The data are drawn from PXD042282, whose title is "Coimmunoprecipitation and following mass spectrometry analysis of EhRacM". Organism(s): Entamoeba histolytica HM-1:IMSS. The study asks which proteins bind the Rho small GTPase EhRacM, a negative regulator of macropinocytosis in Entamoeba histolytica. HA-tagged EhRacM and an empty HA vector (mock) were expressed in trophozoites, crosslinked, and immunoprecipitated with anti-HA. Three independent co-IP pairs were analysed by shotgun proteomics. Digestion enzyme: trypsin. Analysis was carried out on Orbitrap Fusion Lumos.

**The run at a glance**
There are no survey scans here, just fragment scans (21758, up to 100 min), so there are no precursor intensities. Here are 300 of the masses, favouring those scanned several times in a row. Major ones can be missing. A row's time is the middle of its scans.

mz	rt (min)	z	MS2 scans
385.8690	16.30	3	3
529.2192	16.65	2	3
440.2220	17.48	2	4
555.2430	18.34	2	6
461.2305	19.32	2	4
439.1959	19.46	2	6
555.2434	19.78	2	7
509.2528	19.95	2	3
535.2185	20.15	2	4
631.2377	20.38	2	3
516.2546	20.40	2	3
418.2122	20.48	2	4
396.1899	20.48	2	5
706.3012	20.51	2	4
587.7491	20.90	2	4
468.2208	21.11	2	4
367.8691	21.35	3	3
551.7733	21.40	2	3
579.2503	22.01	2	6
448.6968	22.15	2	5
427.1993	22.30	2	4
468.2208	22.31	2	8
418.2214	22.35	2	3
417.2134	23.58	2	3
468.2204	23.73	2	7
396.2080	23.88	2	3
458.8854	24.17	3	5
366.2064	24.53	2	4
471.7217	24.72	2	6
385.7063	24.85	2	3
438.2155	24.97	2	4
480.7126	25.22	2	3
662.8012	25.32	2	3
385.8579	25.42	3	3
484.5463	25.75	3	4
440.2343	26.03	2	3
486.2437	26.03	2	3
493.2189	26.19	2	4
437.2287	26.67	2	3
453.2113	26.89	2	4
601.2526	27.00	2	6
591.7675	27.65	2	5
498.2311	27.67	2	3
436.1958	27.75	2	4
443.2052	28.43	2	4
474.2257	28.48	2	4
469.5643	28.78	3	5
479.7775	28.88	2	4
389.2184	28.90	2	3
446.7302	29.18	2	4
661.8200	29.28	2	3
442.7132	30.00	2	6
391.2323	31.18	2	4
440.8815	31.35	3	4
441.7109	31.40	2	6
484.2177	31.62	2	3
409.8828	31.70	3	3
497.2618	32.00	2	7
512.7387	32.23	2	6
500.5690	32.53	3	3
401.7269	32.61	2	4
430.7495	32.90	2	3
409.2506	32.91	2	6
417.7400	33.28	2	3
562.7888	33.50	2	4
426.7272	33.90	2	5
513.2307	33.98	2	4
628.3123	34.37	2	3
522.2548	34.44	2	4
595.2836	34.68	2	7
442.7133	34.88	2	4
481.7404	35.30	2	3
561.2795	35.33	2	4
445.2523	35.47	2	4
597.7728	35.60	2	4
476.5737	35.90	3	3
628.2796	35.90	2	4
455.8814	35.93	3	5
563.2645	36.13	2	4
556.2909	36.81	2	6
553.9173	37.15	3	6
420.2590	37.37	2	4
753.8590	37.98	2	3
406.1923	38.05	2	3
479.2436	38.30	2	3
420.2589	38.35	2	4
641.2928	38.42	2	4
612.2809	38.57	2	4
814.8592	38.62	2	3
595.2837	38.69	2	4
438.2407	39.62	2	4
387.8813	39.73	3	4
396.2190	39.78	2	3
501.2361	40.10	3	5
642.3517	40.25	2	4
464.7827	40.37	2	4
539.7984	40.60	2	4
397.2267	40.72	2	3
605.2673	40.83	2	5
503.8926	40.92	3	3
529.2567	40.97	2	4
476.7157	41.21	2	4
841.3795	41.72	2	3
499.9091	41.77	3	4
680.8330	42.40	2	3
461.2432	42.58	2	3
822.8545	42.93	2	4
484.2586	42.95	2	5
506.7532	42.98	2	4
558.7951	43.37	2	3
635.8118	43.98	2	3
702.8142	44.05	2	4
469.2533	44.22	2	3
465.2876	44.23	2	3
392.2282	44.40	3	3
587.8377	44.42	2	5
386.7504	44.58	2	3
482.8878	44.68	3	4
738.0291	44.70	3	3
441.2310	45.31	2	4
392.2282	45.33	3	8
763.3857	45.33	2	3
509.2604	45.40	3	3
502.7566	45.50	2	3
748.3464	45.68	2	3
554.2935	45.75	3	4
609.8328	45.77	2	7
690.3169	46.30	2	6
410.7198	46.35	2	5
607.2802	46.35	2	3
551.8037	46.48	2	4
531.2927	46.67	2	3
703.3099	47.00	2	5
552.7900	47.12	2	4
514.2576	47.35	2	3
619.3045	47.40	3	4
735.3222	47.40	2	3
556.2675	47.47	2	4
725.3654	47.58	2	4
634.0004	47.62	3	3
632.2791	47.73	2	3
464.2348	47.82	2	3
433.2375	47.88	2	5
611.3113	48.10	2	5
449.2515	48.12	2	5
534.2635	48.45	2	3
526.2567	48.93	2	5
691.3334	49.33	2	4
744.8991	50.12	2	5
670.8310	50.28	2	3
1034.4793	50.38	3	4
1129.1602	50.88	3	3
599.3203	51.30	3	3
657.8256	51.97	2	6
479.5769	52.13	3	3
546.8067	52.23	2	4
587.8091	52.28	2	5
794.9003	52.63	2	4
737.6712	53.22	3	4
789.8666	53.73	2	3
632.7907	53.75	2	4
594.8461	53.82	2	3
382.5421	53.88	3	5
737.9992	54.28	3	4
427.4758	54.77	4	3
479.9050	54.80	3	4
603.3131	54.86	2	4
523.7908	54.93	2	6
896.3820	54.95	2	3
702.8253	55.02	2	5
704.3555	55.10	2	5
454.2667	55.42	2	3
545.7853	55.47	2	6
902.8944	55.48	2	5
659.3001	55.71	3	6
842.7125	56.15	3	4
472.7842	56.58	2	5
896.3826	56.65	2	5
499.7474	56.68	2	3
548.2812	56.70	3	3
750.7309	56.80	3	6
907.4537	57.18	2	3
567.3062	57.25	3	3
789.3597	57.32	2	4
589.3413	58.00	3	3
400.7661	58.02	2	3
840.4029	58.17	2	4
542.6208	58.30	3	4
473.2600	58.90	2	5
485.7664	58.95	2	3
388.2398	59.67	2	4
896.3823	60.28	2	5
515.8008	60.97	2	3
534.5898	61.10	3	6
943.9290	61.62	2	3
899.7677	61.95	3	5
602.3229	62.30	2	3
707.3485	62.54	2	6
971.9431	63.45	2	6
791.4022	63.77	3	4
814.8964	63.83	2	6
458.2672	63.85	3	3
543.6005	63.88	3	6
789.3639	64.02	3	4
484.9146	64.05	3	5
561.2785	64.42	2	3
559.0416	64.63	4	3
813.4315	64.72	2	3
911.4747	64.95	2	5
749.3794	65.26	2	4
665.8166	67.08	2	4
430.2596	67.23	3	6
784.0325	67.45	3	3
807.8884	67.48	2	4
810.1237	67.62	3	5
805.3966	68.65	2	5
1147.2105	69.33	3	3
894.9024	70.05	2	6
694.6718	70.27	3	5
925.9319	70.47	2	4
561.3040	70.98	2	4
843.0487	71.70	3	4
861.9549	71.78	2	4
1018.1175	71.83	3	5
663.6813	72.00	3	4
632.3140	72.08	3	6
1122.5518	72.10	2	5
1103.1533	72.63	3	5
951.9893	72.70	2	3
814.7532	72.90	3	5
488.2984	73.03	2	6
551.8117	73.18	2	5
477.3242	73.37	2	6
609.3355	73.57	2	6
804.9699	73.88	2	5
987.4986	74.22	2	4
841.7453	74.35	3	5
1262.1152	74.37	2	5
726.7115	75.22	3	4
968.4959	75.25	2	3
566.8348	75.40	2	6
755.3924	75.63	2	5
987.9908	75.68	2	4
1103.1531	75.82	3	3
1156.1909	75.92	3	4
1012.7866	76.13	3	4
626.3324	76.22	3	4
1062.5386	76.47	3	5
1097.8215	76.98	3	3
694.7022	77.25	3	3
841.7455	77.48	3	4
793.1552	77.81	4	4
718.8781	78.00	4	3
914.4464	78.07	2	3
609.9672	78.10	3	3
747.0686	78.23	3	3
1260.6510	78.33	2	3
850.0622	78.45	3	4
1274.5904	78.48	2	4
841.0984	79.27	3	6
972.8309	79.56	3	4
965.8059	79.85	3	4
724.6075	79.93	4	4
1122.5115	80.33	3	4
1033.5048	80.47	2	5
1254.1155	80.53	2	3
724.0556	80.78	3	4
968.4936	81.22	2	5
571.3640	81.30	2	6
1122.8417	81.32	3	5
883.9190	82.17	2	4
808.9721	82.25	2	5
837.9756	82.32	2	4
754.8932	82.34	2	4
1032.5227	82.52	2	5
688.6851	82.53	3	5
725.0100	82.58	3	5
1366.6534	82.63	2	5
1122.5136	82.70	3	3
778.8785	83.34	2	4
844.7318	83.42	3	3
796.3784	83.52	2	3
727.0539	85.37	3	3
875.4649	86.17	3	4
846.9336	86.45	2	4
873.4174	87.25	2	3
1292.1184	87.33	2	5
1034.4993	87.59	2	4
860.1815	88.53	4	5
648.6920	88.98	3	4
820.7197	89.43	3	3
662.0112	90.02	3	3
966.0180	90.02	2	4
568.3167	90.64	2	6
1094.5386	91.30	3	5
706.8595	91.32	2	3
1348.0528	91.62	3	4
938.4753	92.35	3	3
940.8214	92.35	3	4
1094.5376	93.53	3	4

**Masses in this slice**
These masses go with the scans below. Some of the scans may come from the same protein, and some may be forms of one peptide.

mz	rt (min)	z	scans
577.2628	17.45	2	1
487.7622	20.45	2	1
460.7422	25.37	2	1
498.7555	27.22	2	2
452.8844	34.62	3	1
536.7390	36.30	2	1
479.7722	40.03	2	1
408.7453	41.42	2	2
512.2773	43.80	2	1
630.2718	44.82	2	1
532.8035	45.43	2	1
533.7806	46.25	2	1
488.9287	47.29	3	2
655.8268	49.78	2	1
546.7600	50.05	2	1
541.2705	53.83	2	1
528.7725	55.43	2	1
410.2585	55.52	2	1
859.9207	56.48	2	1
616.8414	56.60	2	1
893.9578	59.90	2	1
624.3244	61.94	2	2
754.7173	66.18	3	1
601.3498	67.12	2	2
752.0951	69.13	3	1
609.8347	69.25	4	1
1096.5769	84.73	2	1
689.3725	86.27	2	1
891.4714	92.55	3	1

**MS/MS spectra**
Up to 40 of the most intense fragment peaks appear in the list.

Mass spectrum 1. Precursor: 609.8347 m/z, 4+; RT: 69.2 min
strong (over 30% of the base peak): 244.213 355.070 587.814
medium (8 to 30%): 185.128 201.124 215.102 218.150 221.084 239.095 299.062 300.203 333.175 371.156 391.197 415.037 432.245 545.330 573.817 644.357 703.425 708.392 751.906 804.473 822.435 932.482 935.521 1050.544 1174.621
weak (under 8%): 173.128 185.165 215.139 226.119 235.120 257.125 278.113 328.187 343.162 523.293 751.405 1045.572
Match: NKPHIITPSGEIVDINYIVDAK 99%
Identified fragments:
mz,ion
218.150,y2 +AK
333.175,y3 +D
432.245,y4 +V
545.330,y5 +I
708.392,y6 +Y
822.435,y7 +N
935.521,y8 +I
1050.544,y9 +D
703.425,b6
804.473,b7 +T
1045.572,b10 +PSG
523.293,b10 2+
1174.621,b11 +E
587.814,b11 2+
644.357,b12 2+ +I
751.405,b14 2+ +VD
201.124,y2-NH3
226.119,b2-NH3
215.102,int VD
215.139,int IT
235.120,int PH
278.113,int NY
328.187,int IVD
343.162,int DIN
371.156,int PSGE
391.197,int INY
751.906,b14 2+ isotope

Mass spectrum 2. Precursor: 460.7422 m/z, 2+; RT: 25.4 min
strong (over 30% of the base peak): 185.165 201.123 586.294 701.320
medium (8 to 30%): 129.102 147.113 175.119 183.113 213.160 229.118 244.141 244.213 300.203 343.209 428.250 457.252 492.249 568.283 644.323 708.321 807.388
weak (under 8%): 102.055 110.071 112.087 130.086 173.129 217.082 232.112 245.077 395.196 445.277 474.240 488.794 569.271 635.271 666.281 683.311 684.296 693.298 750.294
Match: IVTDPTM(+15.99)K 99%
Identified fragments:
mz,ion
147.113,y1 +K
395.196,y3 +TM(+15.99)
492.249,y4 +P
708.321,y6 +TD
807.388,y7 +V
213.160,b2 +IV
129.102,y1-H2O
130.086,y1-NH3
428.250,y4-CH4SO
474.240,y4-H2O
644.323,y6-CH4SO
185.165,a2

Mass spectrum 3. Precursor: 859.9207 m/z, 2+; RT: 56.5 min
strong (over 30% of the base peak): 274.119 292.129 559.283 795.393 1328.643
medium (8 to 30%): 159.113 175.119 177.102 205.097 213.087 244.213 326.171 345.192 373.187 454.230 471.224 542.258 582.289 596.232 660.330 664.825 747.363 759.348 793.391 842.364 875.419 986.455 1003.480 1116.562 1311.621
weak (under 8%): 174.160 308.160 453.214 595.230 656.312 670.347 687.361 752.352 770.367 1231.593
Match: GFSVPDIQQSTPSNNK 99%
Identified fragments:
mz,ion
559.283,y5
660.330,y6 +T
747.363,y7 +S
875.419,y8 +Q
1003.480,y9 +Q
1116.562,y10 +I
1231.593,y11 +D
1328.643,y12 +P
664.825,y12 2+
205.097,b2 +GF
292.129,b3 +S
542.258,y5-NH3
986.455,y9-NH3
1311.621,y12-NH3
656.312,y12-NH3 2+
274.119,b3-H2O
373.187,b4-H2O
177.102,a2
213.087,int PD
326.171,int PDI
454.230,int PDIQ
582.289,int PDIQQ

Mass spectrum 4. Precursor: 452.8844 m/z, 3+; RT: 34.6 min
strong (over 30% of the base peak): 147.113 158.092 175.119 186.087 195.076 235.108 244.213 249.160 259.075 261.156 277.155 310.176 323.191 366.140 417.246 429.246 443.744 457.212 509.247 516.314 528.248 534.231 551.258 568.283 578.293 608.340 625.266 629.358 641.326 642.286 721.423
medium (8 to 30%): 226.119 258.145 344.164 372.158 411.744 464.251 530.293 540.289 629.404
Match: NERPAFNAM(+15.99)YK 99%
Identified fragments:
mz,ion
147.113,y1 +K
310.176,y2 +Y
457.212,y3 +M(+15.99)
528.248,y4 +A
642.286,y5 +N
568.283,b5
464.251,y4-CH4SO
578.293,y5-CH4SO
625.266,y5-NH3
551.258,b5-NH3
540.289,a5

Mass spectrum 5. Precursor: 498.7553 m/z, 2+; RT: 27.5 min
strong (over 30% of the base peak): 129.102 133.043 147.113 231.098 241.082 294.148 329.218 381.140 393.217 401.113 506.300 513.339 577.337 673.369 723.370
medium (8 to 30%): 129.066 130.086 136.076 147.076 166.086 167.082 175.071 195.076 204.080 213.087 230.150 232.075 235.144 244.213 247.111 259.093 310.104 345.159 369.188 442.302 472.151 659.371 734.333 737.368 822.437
Match: SSVTM(+15.99)LSQK 90%
Identified fragments:
mz,ion
147.113,y1 +K
723.370,y6
822.437,y7 +V
175.071,b2 +SS
129.102,y1-H2O
130.086,y1-NH3
659.371,y6-CH4SO
147.076,a2
Looks chimeric with: EEC(+57.02)AIVM(+15.99)K [z=2] - b2 259.093, y2 294.148, y3 393.217, y4 506.300, y5 577.337, y6 737.368

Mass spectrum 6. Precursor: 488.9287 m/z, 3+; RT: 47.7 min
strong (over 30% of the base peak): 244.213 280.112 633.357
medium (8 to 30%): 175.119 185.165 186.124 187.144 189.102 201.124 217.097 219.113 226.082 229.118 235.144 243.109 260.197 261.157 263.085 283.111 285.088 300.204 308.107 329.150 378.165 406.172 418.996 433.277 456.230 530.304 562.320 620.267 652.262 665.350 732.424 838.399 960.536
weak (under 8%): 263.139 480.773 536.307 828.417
Match: NQYVDIVAETGKK 99%
Identified fragments:
mz,ion
433.277,y4
562.320,y5 +E
633.357,y6 +A
732.424,y7 +V
960.536,y9 +DI
480.773,y9 2+
530.304,y10 2+ +V
243.109,b2 +NQ
406.172,b3 +Y
620.267,b5 +VD
226.082,b2-NH3
378.165,int YVD

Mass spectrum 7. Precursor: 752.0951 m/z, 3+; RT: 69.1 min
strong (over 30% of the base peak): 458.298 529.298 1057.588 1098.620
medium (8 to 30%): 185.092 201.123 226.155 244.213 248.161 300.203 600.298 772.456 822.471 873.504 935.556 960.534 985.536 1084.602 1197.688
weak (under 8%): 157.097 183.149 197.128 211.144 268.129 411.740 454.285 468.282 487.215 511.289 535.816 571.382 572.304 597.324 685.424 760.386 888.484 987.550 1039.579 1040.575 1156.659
Match: LPKPIGSELYVPSTSNLPLTK 99%
Identified fragments:
mz,ion
248.161,y2 +TK
458.298,y4 +PL
571.382,y5 +L
685.424,y6 +N
772.456,y7 +S
873.504,y8 +T
960.534,y9 +S
1057.588,y10 +P
529.298,y10 2+
1156.659,y11 +V
211.144,b2 +LP
822.471,b8
411.740,b8 2+
935.556,b9 +L
468.282,b9 2+
1098.620,b10 +Y
1197.688,b11 +V
1039.579,y10-H2O
183.149,a2
157.097,int PS-CO
185.092,int PS
197.128,int VP
226.155,int PK
487.215,int PSTSN
597.324,int PIGSEL
600.298,int PSTSNL
1040.575,y10-H2O isotope

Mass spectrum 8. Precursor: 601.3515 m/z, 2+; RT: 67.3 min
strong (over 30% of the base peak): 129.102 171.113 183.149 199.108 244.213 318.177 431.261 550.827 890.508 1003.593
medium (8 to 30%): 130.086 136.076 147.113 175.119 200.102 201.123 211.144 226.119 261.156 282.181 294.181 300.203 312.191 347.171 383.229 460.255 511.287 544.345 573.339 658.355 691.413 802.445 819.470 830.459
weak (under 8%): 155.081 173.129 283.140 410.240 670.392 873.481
Match: TPIAQFIIGNK 99%
Identified fragments:
mz,ion
147.113,y1 +K
261.156,y2 +N
318.177,y3 +G
431.261,y4 +I
544.345,y5 +I
691.413,y6 +F
819.470,y7 +Q
410.240,y7 2+
890.508,y8 +A
1003.593,y9 +I
550.827,y10 2+ +P
199.108,b2 +TP
312.191,b3 +I
383.229,b4 +A
511.287,b5 +Q
658.355,b6 +F
129.102,y1-H2O
130.086,y1-NH3
802.445,y7-NH3
873.481,y8-NH3
294.181,b3-H2O
171.113,a2
183.149,int PI-CO
200.102,int AQ
211.144,int PI
282.181,int PIA
347.171,int AQF
460.255,int IAQF
670.392,int PIAQFI

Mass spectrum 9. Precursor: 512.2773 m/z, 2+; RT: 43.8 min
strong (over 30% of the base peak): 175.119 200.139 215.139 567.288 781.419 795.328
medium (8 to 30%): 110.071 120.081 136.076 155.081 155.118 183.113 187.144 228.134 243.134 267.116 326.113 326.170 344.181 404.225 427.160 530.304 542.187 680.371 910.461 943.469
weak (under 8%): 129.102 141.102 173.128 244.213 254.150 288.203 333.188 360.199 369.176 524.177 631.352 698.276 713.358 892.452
Match: LETLYAASR 99%
Identified fragments:
mz,ion
175.119,y1 +R
333.188,y3 +AS
404.225,y4 +A
567.288,y5 +Y
680.371,y6 +L
781.419,y7 +T
910.461,y8 +E
243.134,b2 +LE
344.181,b3 +T
892.452,y8-H2O
326.170,b3-H2O
215.139,a2
136.076,imm. Y

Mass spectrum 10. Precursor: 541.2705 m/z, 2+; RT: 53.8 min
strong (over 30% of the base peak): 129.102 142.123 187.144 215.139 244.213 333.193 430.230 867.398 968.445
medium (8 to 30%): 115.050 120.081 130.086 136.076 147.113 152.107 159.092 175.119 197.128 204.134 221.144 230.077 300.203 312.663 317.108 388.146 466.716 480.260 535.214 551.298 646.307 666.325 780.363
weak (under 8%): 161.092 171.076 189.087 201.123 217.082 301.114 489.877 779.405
Match: ITSNDAFWK 99%
Identified fragments:
mz,ion
147.113,y1 +K
333.193,y2 +W
480.260,y3 +F
551.298,y4 +A
666.325,y5 +D
780.363,y6 +N
867.398,y7 +S
968.445,y8 +T
215.139,b2 +IT
129.102,y1-H2O
130.086,y1-NH3
197.128,b2-H2O
187.144,a2
161.092,int TS-CO
171.076,int TS-H2O
189.087,int TS
230.077,int ND
301.114,int NDA
317.108,int SND
388.146,int SNDA
120.081,imm. F
159.092,imm. W

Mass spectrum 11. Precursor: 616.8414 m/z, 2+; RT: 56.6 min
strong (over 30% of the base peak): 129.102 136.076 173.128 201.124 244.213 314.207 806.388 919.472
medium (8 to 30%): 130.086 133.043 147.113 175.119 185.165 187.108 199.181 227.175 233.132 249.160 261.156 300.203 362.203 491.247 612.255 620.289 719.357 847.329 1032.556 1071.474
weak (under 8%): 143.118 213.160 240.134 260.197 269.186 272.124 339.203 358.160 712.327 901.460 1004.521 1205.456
Match: SLILSVEETNK 99%
Identified fragments:
mz,ion
147.113,y1 +K
261.156,y2 +N
362.203,y3 +T
491.247,y4 +E
620.289,y5 +E
719.357,y6 +V
806.388,y7 +S
919.472,y8 +L
1032.556,y9 +I
201.124,b2 +SL
314.207,b3 +I
129.102,y1-H2O
130.086,y1-NH3
901.460,y8-H2O
173.128,a2
187.108,int SV
199.181,int LI-CO
227.175,int LI
358.160,int VEE

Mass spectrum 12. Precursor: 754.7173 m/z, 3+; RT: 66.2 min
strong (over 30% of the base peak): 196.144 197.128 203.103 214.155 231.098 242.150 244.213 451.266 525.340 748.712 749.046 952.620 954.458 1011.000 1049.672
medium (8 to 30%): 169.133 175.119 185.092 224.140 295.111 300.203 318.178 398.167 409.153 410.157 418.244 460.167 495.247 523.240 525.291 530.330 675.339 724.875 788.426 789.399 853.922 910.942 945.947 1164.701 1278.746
Match: QIISNEENGIDVDRLDYLR 99%
Identified fragments:
mz,ion
175.119,y1 +R
451.266,y3 +YL
418.244,y6 2+ +RLD
525.291,y8 2+ +VD
724.875,y12 2+
789.399,y13 2+ +E
853.922,y14 2+ +E
910.942,y15 2+ +N
954.458,y16 2+ +S
1011.000,y17 2+ +I
242.150,b2 +QI
945.947,y16-NH3 2+
224.140,b2-H2O
214.155,a2
748.712,parent-H2O 3+
749.046,parent-NH3 3+
Looks chimeric with: TENDPPVIILVGNK [z=2] - b2 231.098, y3 318.178, b4 460.167, y5 530.330, y9 952.620, y10 1049.672, y11 1164.701, y12 1278.746

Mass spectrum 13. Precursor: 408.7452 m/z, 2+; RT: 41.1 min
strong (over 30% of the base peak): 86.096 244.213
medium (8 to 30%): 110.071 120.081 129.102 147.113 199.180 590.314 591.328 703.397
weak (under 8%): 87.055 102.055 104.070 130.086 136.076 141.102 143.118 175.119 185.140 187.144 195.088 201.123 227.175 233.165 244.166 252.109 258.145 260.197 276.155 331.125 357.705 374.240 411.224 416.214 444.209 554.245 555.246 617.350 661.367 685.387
Match: LLTDNIK 98%
Identified fragments:
mz,ion
147.113,y1 +K
260.197,y2 +I
374.240,y3 +N
590.314,y5 +TD
703.397,y6 +L
227.175,b2 +LL
129.102,y1-H2O
130.086,y1-NH3
685.387,y6-H2O
199.180,a2
331.125,int TDN
444.209,int LTDN
86.096,imm. L/I
87.055,imm. N

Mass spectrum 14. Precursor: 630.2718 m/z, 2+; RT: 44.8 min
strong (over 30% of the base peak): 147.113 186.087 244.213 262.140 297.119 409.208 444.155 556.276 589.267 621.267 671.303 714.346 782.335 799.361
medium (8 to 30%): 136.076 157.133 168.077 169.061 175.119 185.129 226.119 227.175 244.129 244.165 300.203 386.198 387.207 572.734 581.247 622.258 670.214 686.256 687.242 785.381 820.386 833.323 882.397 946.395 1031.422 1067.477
Match: QGQM(+15.99)QDFFDK 99%
Identified fragments:
mz,ion
147.113,y1 +K
262.140,y2 +D
409.208,y3 +F
556.276,y4 +F
671.303,y5 +D
799.361,y6 +Q
946.395,y7 +M(+15.99)
186.087,b2 +QG
244.129,y2-H2O
782.335,y6-NH3
882.397,y7-CH4SO
1067.477,y9-CH4SO
168.077,b2-H2O
169.061,b2-NH3
297.119,b3-NH3
444.155,b4-NH3
686.256,b6-H2O
687.242,b6-NH3
833.323,b7-H2O
621.267,parent-H2O 2+

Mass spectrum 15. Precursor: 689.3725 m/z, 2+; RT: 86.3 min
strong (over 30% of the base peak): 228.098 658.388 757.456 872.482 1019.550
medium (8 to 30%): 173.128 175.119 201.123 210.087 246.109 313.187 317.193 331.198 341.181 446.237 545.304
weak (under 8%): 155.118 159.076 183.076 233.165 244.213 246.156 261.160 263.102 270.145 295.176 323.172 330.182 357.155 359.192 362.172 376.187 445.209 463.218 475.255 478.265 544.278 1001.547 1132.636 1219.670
Match: ASSIFDVIVEAAR 99%
Identified fragments:
mz,ion
175.119,y1 +R
246.156,y2 +A
317.193,y3 +A
446.237,y4 +E
545.304,y5 +V
658.388,y6 +I
757.456,y7 +V
872.482,y8 +D
1019.550,y9 +F
1132.636,y10 +I
1219.670,y11 +S
159.076,b2 +AS
246.109,b3 +S
359.192,b4 +I
1001.547,y9-H2O
228.098,b3-H2O
341.181,b4-H2O
331.198,a4
173.128,int SI-CO
201.123,int SI
233.165,int IF-CO
261.160,int IF
263.102,int FD
362.172,int FDV
376.187,int IFD
463.218,int SIFD
475.255,int IFDV

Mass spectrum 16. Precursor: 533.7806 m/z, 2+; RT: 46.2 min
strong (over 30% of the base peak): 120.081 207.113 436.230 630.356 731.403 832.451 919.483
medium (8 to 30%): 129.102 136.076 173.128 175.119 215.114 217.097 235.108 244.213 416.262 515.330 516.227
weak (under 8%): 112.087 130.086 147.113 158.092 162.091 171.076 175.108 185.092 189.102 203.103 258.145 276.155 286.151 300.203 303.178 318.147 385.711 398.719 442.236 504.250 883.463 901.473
Match: FSTTDVIQR 99%
Identified fragments:
mz,ion
175.119,y1 +R
303.178,y2 +Q
416.262,y3 +I
515.330,y4 +V
630.356,y5 +D
731.403,y6 +T
832.451,y7 +T
919.483,y8 +S
235.108,b2 +FS
158.092,y1-NH3
286.151,y2-NH3
901.473,y8-H2O
217.097,b2-H2O
318.147,b3-H2O
207.113,a2
175.108,int TT-CO
185.092,int TT-H2O
203.103,int TT
112.087,imm. R-NH3
120.081,imm. F

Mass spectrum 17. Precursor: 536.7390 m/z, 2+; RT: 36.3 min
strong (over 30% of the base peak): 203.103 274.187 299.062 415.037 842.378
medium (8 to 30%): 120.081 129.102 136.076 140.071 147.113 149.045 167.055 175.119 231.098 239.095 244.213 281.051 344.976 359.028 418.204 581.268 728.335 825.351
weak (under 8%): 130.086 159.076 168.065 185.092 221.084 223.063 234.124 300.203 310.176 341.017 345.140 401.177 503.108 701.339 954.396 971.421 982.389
Match: TENFYNER 99%
Identified fragments:
mz,ion
175.119,y1 +R
418.204,y3 +NE
581.268,y4 +Y
728.335,y5 +F
842.378,y6 +N
971.421,y7 +E
231.098,b2 +TE
345.140,b3 +N
401.177,y3-NH3
825.351,y6-NH3
954.396,y7-NH3
203.103,a2
120.081,imm. F
136.076,imm. Y

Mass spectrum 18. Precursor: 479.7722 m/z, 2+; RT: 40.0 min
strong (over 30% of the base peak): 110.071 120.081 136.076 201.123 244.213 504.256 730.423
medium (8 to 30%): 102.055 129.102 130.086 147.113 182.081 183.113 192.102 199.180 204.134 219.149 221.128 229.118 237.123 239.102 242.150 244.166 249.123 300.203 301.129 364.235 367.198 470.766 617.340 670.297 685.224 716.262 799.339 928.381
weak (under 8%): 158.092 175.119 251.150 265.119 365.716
Match: EVLLHYGK 99%
Identified fragments:
mz,ion
147.113,y1 +K
204.134,y2 +G
367.198,y3 +Y
504.256,y4 +H
617.340,y5 +L
730.423,y6 +L
365.716,y6 2+
229.118,b2 +EV
129.102,y1-H2O
130.086,y1-NH3
102.055,a1
201.123,a2
470.766,parent-H2O 2+
251.150,int LH
301.129,int HY
364.235,int LLH
110.071,imm. H
136.076,imm. Y

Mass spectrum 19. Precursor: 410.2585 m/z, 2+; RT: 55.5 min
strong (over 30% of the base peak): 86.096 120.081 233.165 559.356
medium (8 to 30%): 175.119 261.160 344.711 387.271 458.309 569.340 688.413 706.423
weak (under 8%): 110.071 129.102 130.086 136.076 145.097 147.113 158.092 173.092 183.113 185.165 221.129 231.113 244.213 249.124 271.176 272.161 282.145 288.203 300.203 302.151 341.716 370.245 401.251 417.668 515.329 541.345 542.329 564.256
Match: LFTAVIR 99%
Identified fragments:
mz,ion
175.119,y1 +R
288.203,y2 +I
387.271,y3 +V
458.309,y4 +A
559.356,y5 +T
706.423,y6 +F
261.160,b2 +LF
158.092,y1-NH3
271.176,y2-NH3
370.245,y3-NH3
541.345,y5-H2O
542.329,y5-NH3
688.413,y6-H2O
344.711,y6-H2O 2+
233.165,a2
401.251,parent-H2O 2+
145.097,int TA-CO
173.092,int TA
221.129,int FT-CO
231.113,int FT-H2O
249.124,int FT
272.161,int TAV
86.096,imm. L/I
120.081,imm. F

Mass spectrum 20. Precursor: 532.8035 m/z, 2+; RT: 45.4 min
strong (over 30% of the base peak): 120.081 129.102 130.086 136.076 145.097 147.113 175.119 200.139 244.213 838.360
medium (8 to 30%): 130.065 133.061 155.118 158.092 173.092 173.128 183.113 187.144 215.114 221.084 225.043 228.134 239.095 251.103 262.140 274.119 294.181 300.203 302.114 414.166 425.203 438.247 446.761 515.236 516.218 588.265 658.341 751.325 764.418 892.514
Match: TAKDELLFK 99%
Identified fragments:
mz,ion
147.113,y1 +K
294.181,y2 +F
764.418,y6
892.514,y7 +K
446.761,y7 2+
173.092,b2 +TA
658.341,b6
129.102,y1-H2O
130.086,y1-NH3
438.247,y7-NH3 2+
145.097,a2
120.081,imm. F
Looks chimeric with: NLSYYYDK [z=2] - b2 228.134, y2 262.140, y3 425.203, y4 588.265, y5 751.325, y6 838.360

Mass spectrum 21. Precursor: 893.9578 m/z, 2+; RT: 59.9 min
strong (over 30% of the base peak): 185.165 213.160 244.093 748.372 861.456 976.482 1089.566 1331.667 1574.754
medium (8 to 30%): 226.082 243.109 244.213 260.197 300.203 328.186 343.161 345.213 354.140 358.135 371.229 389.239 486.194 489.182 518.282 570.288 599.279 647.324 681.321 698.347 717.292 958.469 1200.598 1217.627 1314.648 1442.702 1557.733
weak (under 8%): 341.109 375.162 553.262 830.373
Match: IVDQNQIDLTEEEIK 99%
Identified fragments:
mz,ion
260.197,y2 +IK
389.239,y3 +E
518.282,y4 +E
647.324,y5 +E
748.372,y6 +T
861.456,y7 +L
976.482,y8 +D
1089.566,y9 +I
1217.627,y10 +Q
1331.667,y11 +N
1574.754,y13 +DQ
213.160,b2 +IV
328.186,b3 +D
570.288,b5 +QN
698.347,b6 +Q
371.229,y3-H2O
958.469,y8-H2O
1200.598,y10-NH3
1314.648,y11-NH3
1442.702,y12-NH3
1557.733,y13-NH3
553.262,b5-NH3
681.321,b6-NH3
185.165,a2
243.109,int QN
244.093,int DQ
343.161,int VDQ
358.135,int DQN
486.194,int DQNQ
489.182,int TEEE

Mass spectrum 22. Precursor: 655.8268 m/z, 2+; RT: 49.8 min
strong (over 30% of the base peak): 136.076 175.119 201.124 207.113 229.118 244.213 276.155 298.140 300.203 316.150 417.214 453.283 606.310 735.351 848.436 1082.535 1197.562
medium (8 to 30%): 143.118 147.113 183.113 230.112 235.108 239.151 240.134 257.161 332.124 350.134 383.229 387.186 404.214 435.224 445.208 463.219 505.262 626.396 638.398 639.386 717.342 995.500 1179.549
Match: IDSFIETTQKE 99%
Identified fragments:
mz,ion
276.155,y2 +KE
404.214,y3 +Q
505.262,y4 +T
606.310,y5 +T
735.351,y6 +E
848.436,y7 +I
995.500,y8 +F
1082.535,y9 +S
1197.562,y10 +D
229.118,b2 +ID
316.150,b3 +S
463.219,b4 +F
387.186,y3-NH3
717.342,y6-H2O
1179.549,y10-H2O
298.140,b3-H2O
445.208,b4-H2O
201.124,a2
435.224,a4
207.113,int SF-CO
230.112,int TQ
235.108,int SF
257.161,int QK
332.124,int DSF-H2O
350.134,int DSF

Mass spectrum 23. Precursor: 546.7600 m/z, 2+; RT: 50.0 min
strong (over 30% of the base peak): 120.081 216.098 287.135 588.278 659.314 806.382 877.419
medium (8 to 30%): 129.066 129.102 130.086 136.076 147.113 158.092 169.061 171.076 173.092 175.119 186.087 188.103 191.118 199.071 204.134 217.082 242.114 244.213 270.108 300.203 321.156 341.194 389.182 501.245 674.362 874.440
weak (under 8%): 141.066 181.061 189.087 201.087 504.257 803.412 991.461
Match: TNAFASYYR 99%
Identified fragments:
mz,ion
175.119,y1 +R
501.245,y3 +YY
588.278,y4 +S
659.314,y5 +A
806.382,y6 +F
877.419,y7 +A
991.461,y8 +N
216.098,b2 +TN
287.135,b3 +A
158.092,y1-NH3
321.156,y2-NH3
199.071,b2-NH3
270.108,b3-NH3
188.103,a2
186.087,int NA
120.081,imm. F
136.076,imm. Y

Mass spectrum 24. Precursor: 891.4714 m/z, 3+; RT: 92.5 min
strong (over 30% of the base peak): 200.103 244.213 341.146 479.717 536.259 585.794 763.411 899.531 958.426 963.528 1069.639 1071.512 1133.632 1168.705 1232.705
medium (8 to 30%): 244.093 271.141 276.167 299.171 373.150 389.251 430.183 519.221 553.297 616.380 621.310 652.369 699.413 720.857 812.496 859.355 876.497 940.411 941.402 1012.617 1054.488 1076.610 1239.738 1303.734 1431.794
Match: QFNEPQDVLVAQAVGISLM(+15.99)NILTR 99%
Identified fragments:
mz,ion
276.167,y2 +TR
389.251,y3 +L
616.380,y5 +NI
763.411,y6 +M(+15.99)
876.497,y7 +L
963.528,y8 +S
1076.610,y9 +I
1133.632,y10 +G
1232.705,y11 +V
1303.734,y12 +A
652.369,y12 2+
1431.794,y13 +Q
519.221,b4
859.355,b7 +PQD
958.426,b8 +V
1071.512,b9 +L
699.413,y6-CH4SO
812.496,y7-CH4SO
899.531,y8-CH4SO
1012.617,y9-CH4SO
1069.639,y10-CH4SO
1168.705,y11-CH4SO
1239.738,y12-CH4SO
373.150,b3-NH3
940.411,b8-H2O
941.402,b8-NH3
1054.488,b9-NH3
200.103,int AQ
244.093,int NE
271.141,int AQA
299.171,int VAQ
341.146,int NEP
553.297,int PQDVL

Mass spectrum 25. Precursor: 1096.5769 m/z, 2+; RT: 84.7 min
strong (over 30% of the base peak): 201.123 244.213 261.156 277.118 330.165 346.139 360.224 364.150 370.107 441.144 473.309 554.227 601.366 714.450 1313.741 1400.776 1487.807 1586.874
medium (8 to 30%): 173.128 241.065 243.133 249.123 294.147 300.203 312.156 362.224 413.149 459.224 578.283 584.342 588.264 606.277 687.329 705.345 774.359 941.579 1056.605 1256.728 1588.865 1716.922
Match: FESLEVSSGSLDNIIQIVNK 99%
Identified fragments:
mz,ion
261.156,y2 +NK
360.224,y3 +V
473.309,y4 +I
601.366,y5 +Q
714.450,y6 +I
941.579,y8 +NI
1056.605,y9 +D
1256.728,y11 +SL
1313.741,y12 +G
1400.776,y13 +S
1487.807,y14 +S
1586.874,y15 +V
277.118,b2 +FE
364.150,b3 +S
606.277,b5 +LE
705.345,b6 +V
584.342,y5-NH3
346.139,b3-H2O
459.224,b4-H2O
588.264,b5-H2O
687.329,b6-H2O
774.359,b7-H2O
249.123,a2
578.283,a5
173.128,int SL-CO
201.123,int SL
243.133,int LE
312.156,int ESL-H2O
330.165,int ESL

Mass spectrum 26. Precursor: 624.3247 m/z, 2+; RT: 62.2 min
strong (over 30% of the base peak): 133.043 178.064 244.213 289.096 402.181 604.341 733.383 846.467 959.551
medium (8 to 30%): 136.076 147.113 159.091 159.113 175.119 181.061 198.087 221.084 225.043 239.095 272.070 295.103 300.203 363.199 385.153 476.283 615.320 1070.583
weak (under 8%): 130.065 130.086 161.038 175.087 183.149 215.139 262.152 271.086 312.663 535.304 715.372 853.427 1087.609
Match: C(+57.02)QLLEQLTSR 99%
Identified fragments:
mz,ion
175.119,y1 +R
262.152,y2 +S
363.199,y3 +T
476.283,y4 +L
604.341,y5 +Q
733.383,y6 +E
846.467,y7 +L
959.551,y8 +L
1087.609,y9 +Q
289.096,b2 +C(+57.02)Q
402.181,b3 +L
715.372,y6-H2O
1070.583,y9-NH3
535.304,y9-H2O 2+
271.086,b2-H2O
272.070,b2-NH3
385.153,b3-NH3
133.043,a1
615.320,parent-H2O 2+
215.139,int LT

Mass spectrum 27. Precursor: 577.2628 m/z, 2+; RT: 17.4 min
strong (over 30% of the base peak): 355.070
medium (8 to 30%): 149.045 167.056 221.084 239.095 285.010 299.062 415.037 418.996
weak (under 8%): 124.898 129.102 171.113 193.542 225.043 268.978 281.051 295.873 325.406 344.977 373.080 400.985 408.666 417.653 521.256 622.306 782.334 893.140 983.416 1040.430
Match: LGSNC(+57.02)TGTSEK 90%
Identified fragments:
mz,ion
521.256,y5
622.306,y6 +T
782.334,y7 +C(+57.02)
983.416,y9 +SN
1040.430,y10 +G
171.113,b2 +LG
129.102,y1-H2O

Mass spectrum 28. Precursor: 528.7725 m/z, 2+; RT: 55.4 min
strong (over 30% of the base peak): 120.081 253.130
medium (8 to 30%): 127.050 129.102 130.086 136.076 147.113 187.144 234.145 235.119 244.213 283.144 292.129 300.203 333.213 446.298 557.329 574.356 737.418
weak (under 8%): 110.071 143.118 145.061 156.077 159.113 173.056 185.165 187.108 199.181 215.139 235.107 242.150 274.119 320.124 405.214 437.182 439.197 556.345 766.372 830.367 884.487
Match: GDFYQIVSK 99%
Identified fragments:
mz,ion
147.113,y1 +K
234.145,y2 +S
333.213,y3 +V
446.298,y4 +I
574.356,y5 +Q
737.418,y6 +Y
884.487,y7 +F
173.056,b2 +GD
320.124,b3 +F
129.102,y1-H2O
130.086,y1-NH3
215.139,y4-NH3 2+
556.345,y5-H2O
557.329,y5-NH3
145.061,a2
292.129,a3
159.113,int VS-CO
187.108,int VS
242.150,int QI
405.214,int YQI
439.197,int FYQ
120.081,imm. F
136.076,imm. Y

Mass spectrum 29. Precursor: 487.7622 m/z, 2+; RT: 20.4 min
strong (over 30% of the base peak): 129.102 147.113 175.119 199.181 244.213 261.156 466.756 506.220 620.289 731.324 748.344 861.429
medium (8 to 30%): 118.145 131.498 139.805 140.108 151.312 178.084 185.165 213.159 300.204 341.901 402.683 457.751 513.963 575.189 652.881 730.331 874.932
Match: IIQTEENK 99%
Identified fragments:
mz,ion
147.113,y1 +K
261.156,y2 +N
620.289,y5 +TEE
748.344,y6 +Q
861.429,y7 +I
129.102,y1-H2O
730.331,y6-H2O
731.324,y6-NH3
199.181,a2

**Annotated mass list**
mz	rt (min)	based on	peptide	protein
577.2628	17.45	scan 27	LGSNC(+57.02)TGTSEK	Uncharacterized protein (C4M7Z1)
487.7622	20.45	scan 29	IIQTEENK	HD domain-containing protein (C4LUA0)
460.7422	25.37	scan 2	IVTDPTM(+15.99)K	Uncharacterized protein (C4M7Z1)
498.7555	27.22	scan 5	SSVTM(+15.99)LSQK	Uncharacterized protein (C4M7Z1)
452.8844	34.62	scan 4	NERPAFNAM(+15.99)YK	Uncharacterized protein (C4M7Z1)
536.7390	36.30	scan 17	TENFYNER	HD domain-containing protein (C4LUA0)
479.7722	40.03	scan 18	EVLLHYGK	Uncharacterized protein (C4M7Z1)
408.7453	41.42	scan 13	LLTDNIK	Uncharacterized protein (C4M7Z1)
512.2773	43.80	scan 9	LETLYAASR	Uncharacterized protein (C4M7Z1)
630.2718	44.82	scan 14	QGQM(+15.99)QDFFDK	Uncharacterized protein (C4M7Z1)
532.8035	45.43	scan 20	TAKDELLFK	Uncharacterized protein (C4M7Z1)
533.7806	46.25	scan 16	FSTTDVIQR	Uncharacterized protein (C4M7Z1)
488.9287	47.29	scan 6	NQYVDIVAETGKK	Uncharacterized protein (C4M7Z1)
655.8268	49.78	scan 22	IDSFIETTQKE	Uncharacterized protein (C4M7Z1)
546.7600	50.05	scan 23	TNAFASYYR	Uncharacterized protein (C4M7Z1)
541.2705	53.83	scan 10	ITSNDAFWK	Uncharacterized protein (C4M7Z1)
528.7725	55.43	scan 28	GDFYQIVSK	HD domain-containing protein (C4LUA0)
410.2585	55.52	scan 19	LFTAVIR	Uncharacterized protein (C4M7Z1)
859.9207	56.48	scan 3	GFSVPDIQQSTPSNNK	Uncharacterized protein (C4M7Z1)
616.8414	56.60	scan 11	SLILSVEETNK	Uncharacterized protein (C4M7Z1)
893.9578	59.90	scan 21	IVDQNQIDLTEEEIK	HD domain-containing protein (C4LUA0)
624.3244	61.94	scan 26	C(+57.02)QLLEQLTSR	Uncharacterized protein (C4M7Z1)
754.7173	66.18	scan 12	QIISNEENGIDVDRLDYLR	HD domain-containing protein (C4LUA0)
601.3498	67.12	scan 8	TPIAQFIIGNK	Uncharacterized protein (C4M7Z1)
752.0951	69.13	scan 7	LPKPIGSELYVPSTSNLPLTK	Uncharacterized protein (C4M7Z1)
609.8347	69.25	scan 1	NKPHIITPSGEIVDINYIVDAK	Uncharacterized protein (C4M7Z1)
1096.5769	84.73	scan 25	FESLEVSSGSLDNIIQIVNK	Uncharacterized protein (C4M7Z1)
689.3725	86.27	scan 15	ASSIFDVIVEAAR	Uncharacterized protein (C4M7Z1)
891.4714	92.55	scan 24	QFNEPQDVLVAQAVGISLM(+15.99)NILTR	Uncharacterized protein (C4M7Z1)

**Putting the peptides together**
- Scans 1, 2, 3, 4, 5, 6, 7, 8, 9, 10, 11, 13, 14, 15, 16, 18, 19, 20, 22, 23, 24, 25, 26 and 27: 24 peptides of Uncharacterized protein (EHI_167700, C4M7Z1). These scans cover residues 26-63, 98-127, 260-283, 292-300, 304-316, 342-352, 414-432, 440-448, 506-514, 563-571, 599-608, 644-652, 700-738, 830-846, 894-900, 971-983, 989-999 and 1012-1022 of its 1022 residues.
- Scans 12, 17, 21, 28 and 29: 5 peptides of HD domain-containing protein (EHI_110510, C4LUA0). These scans cover residues 32-39, 160-174, 193-211 and 332-348 of its 451 residues.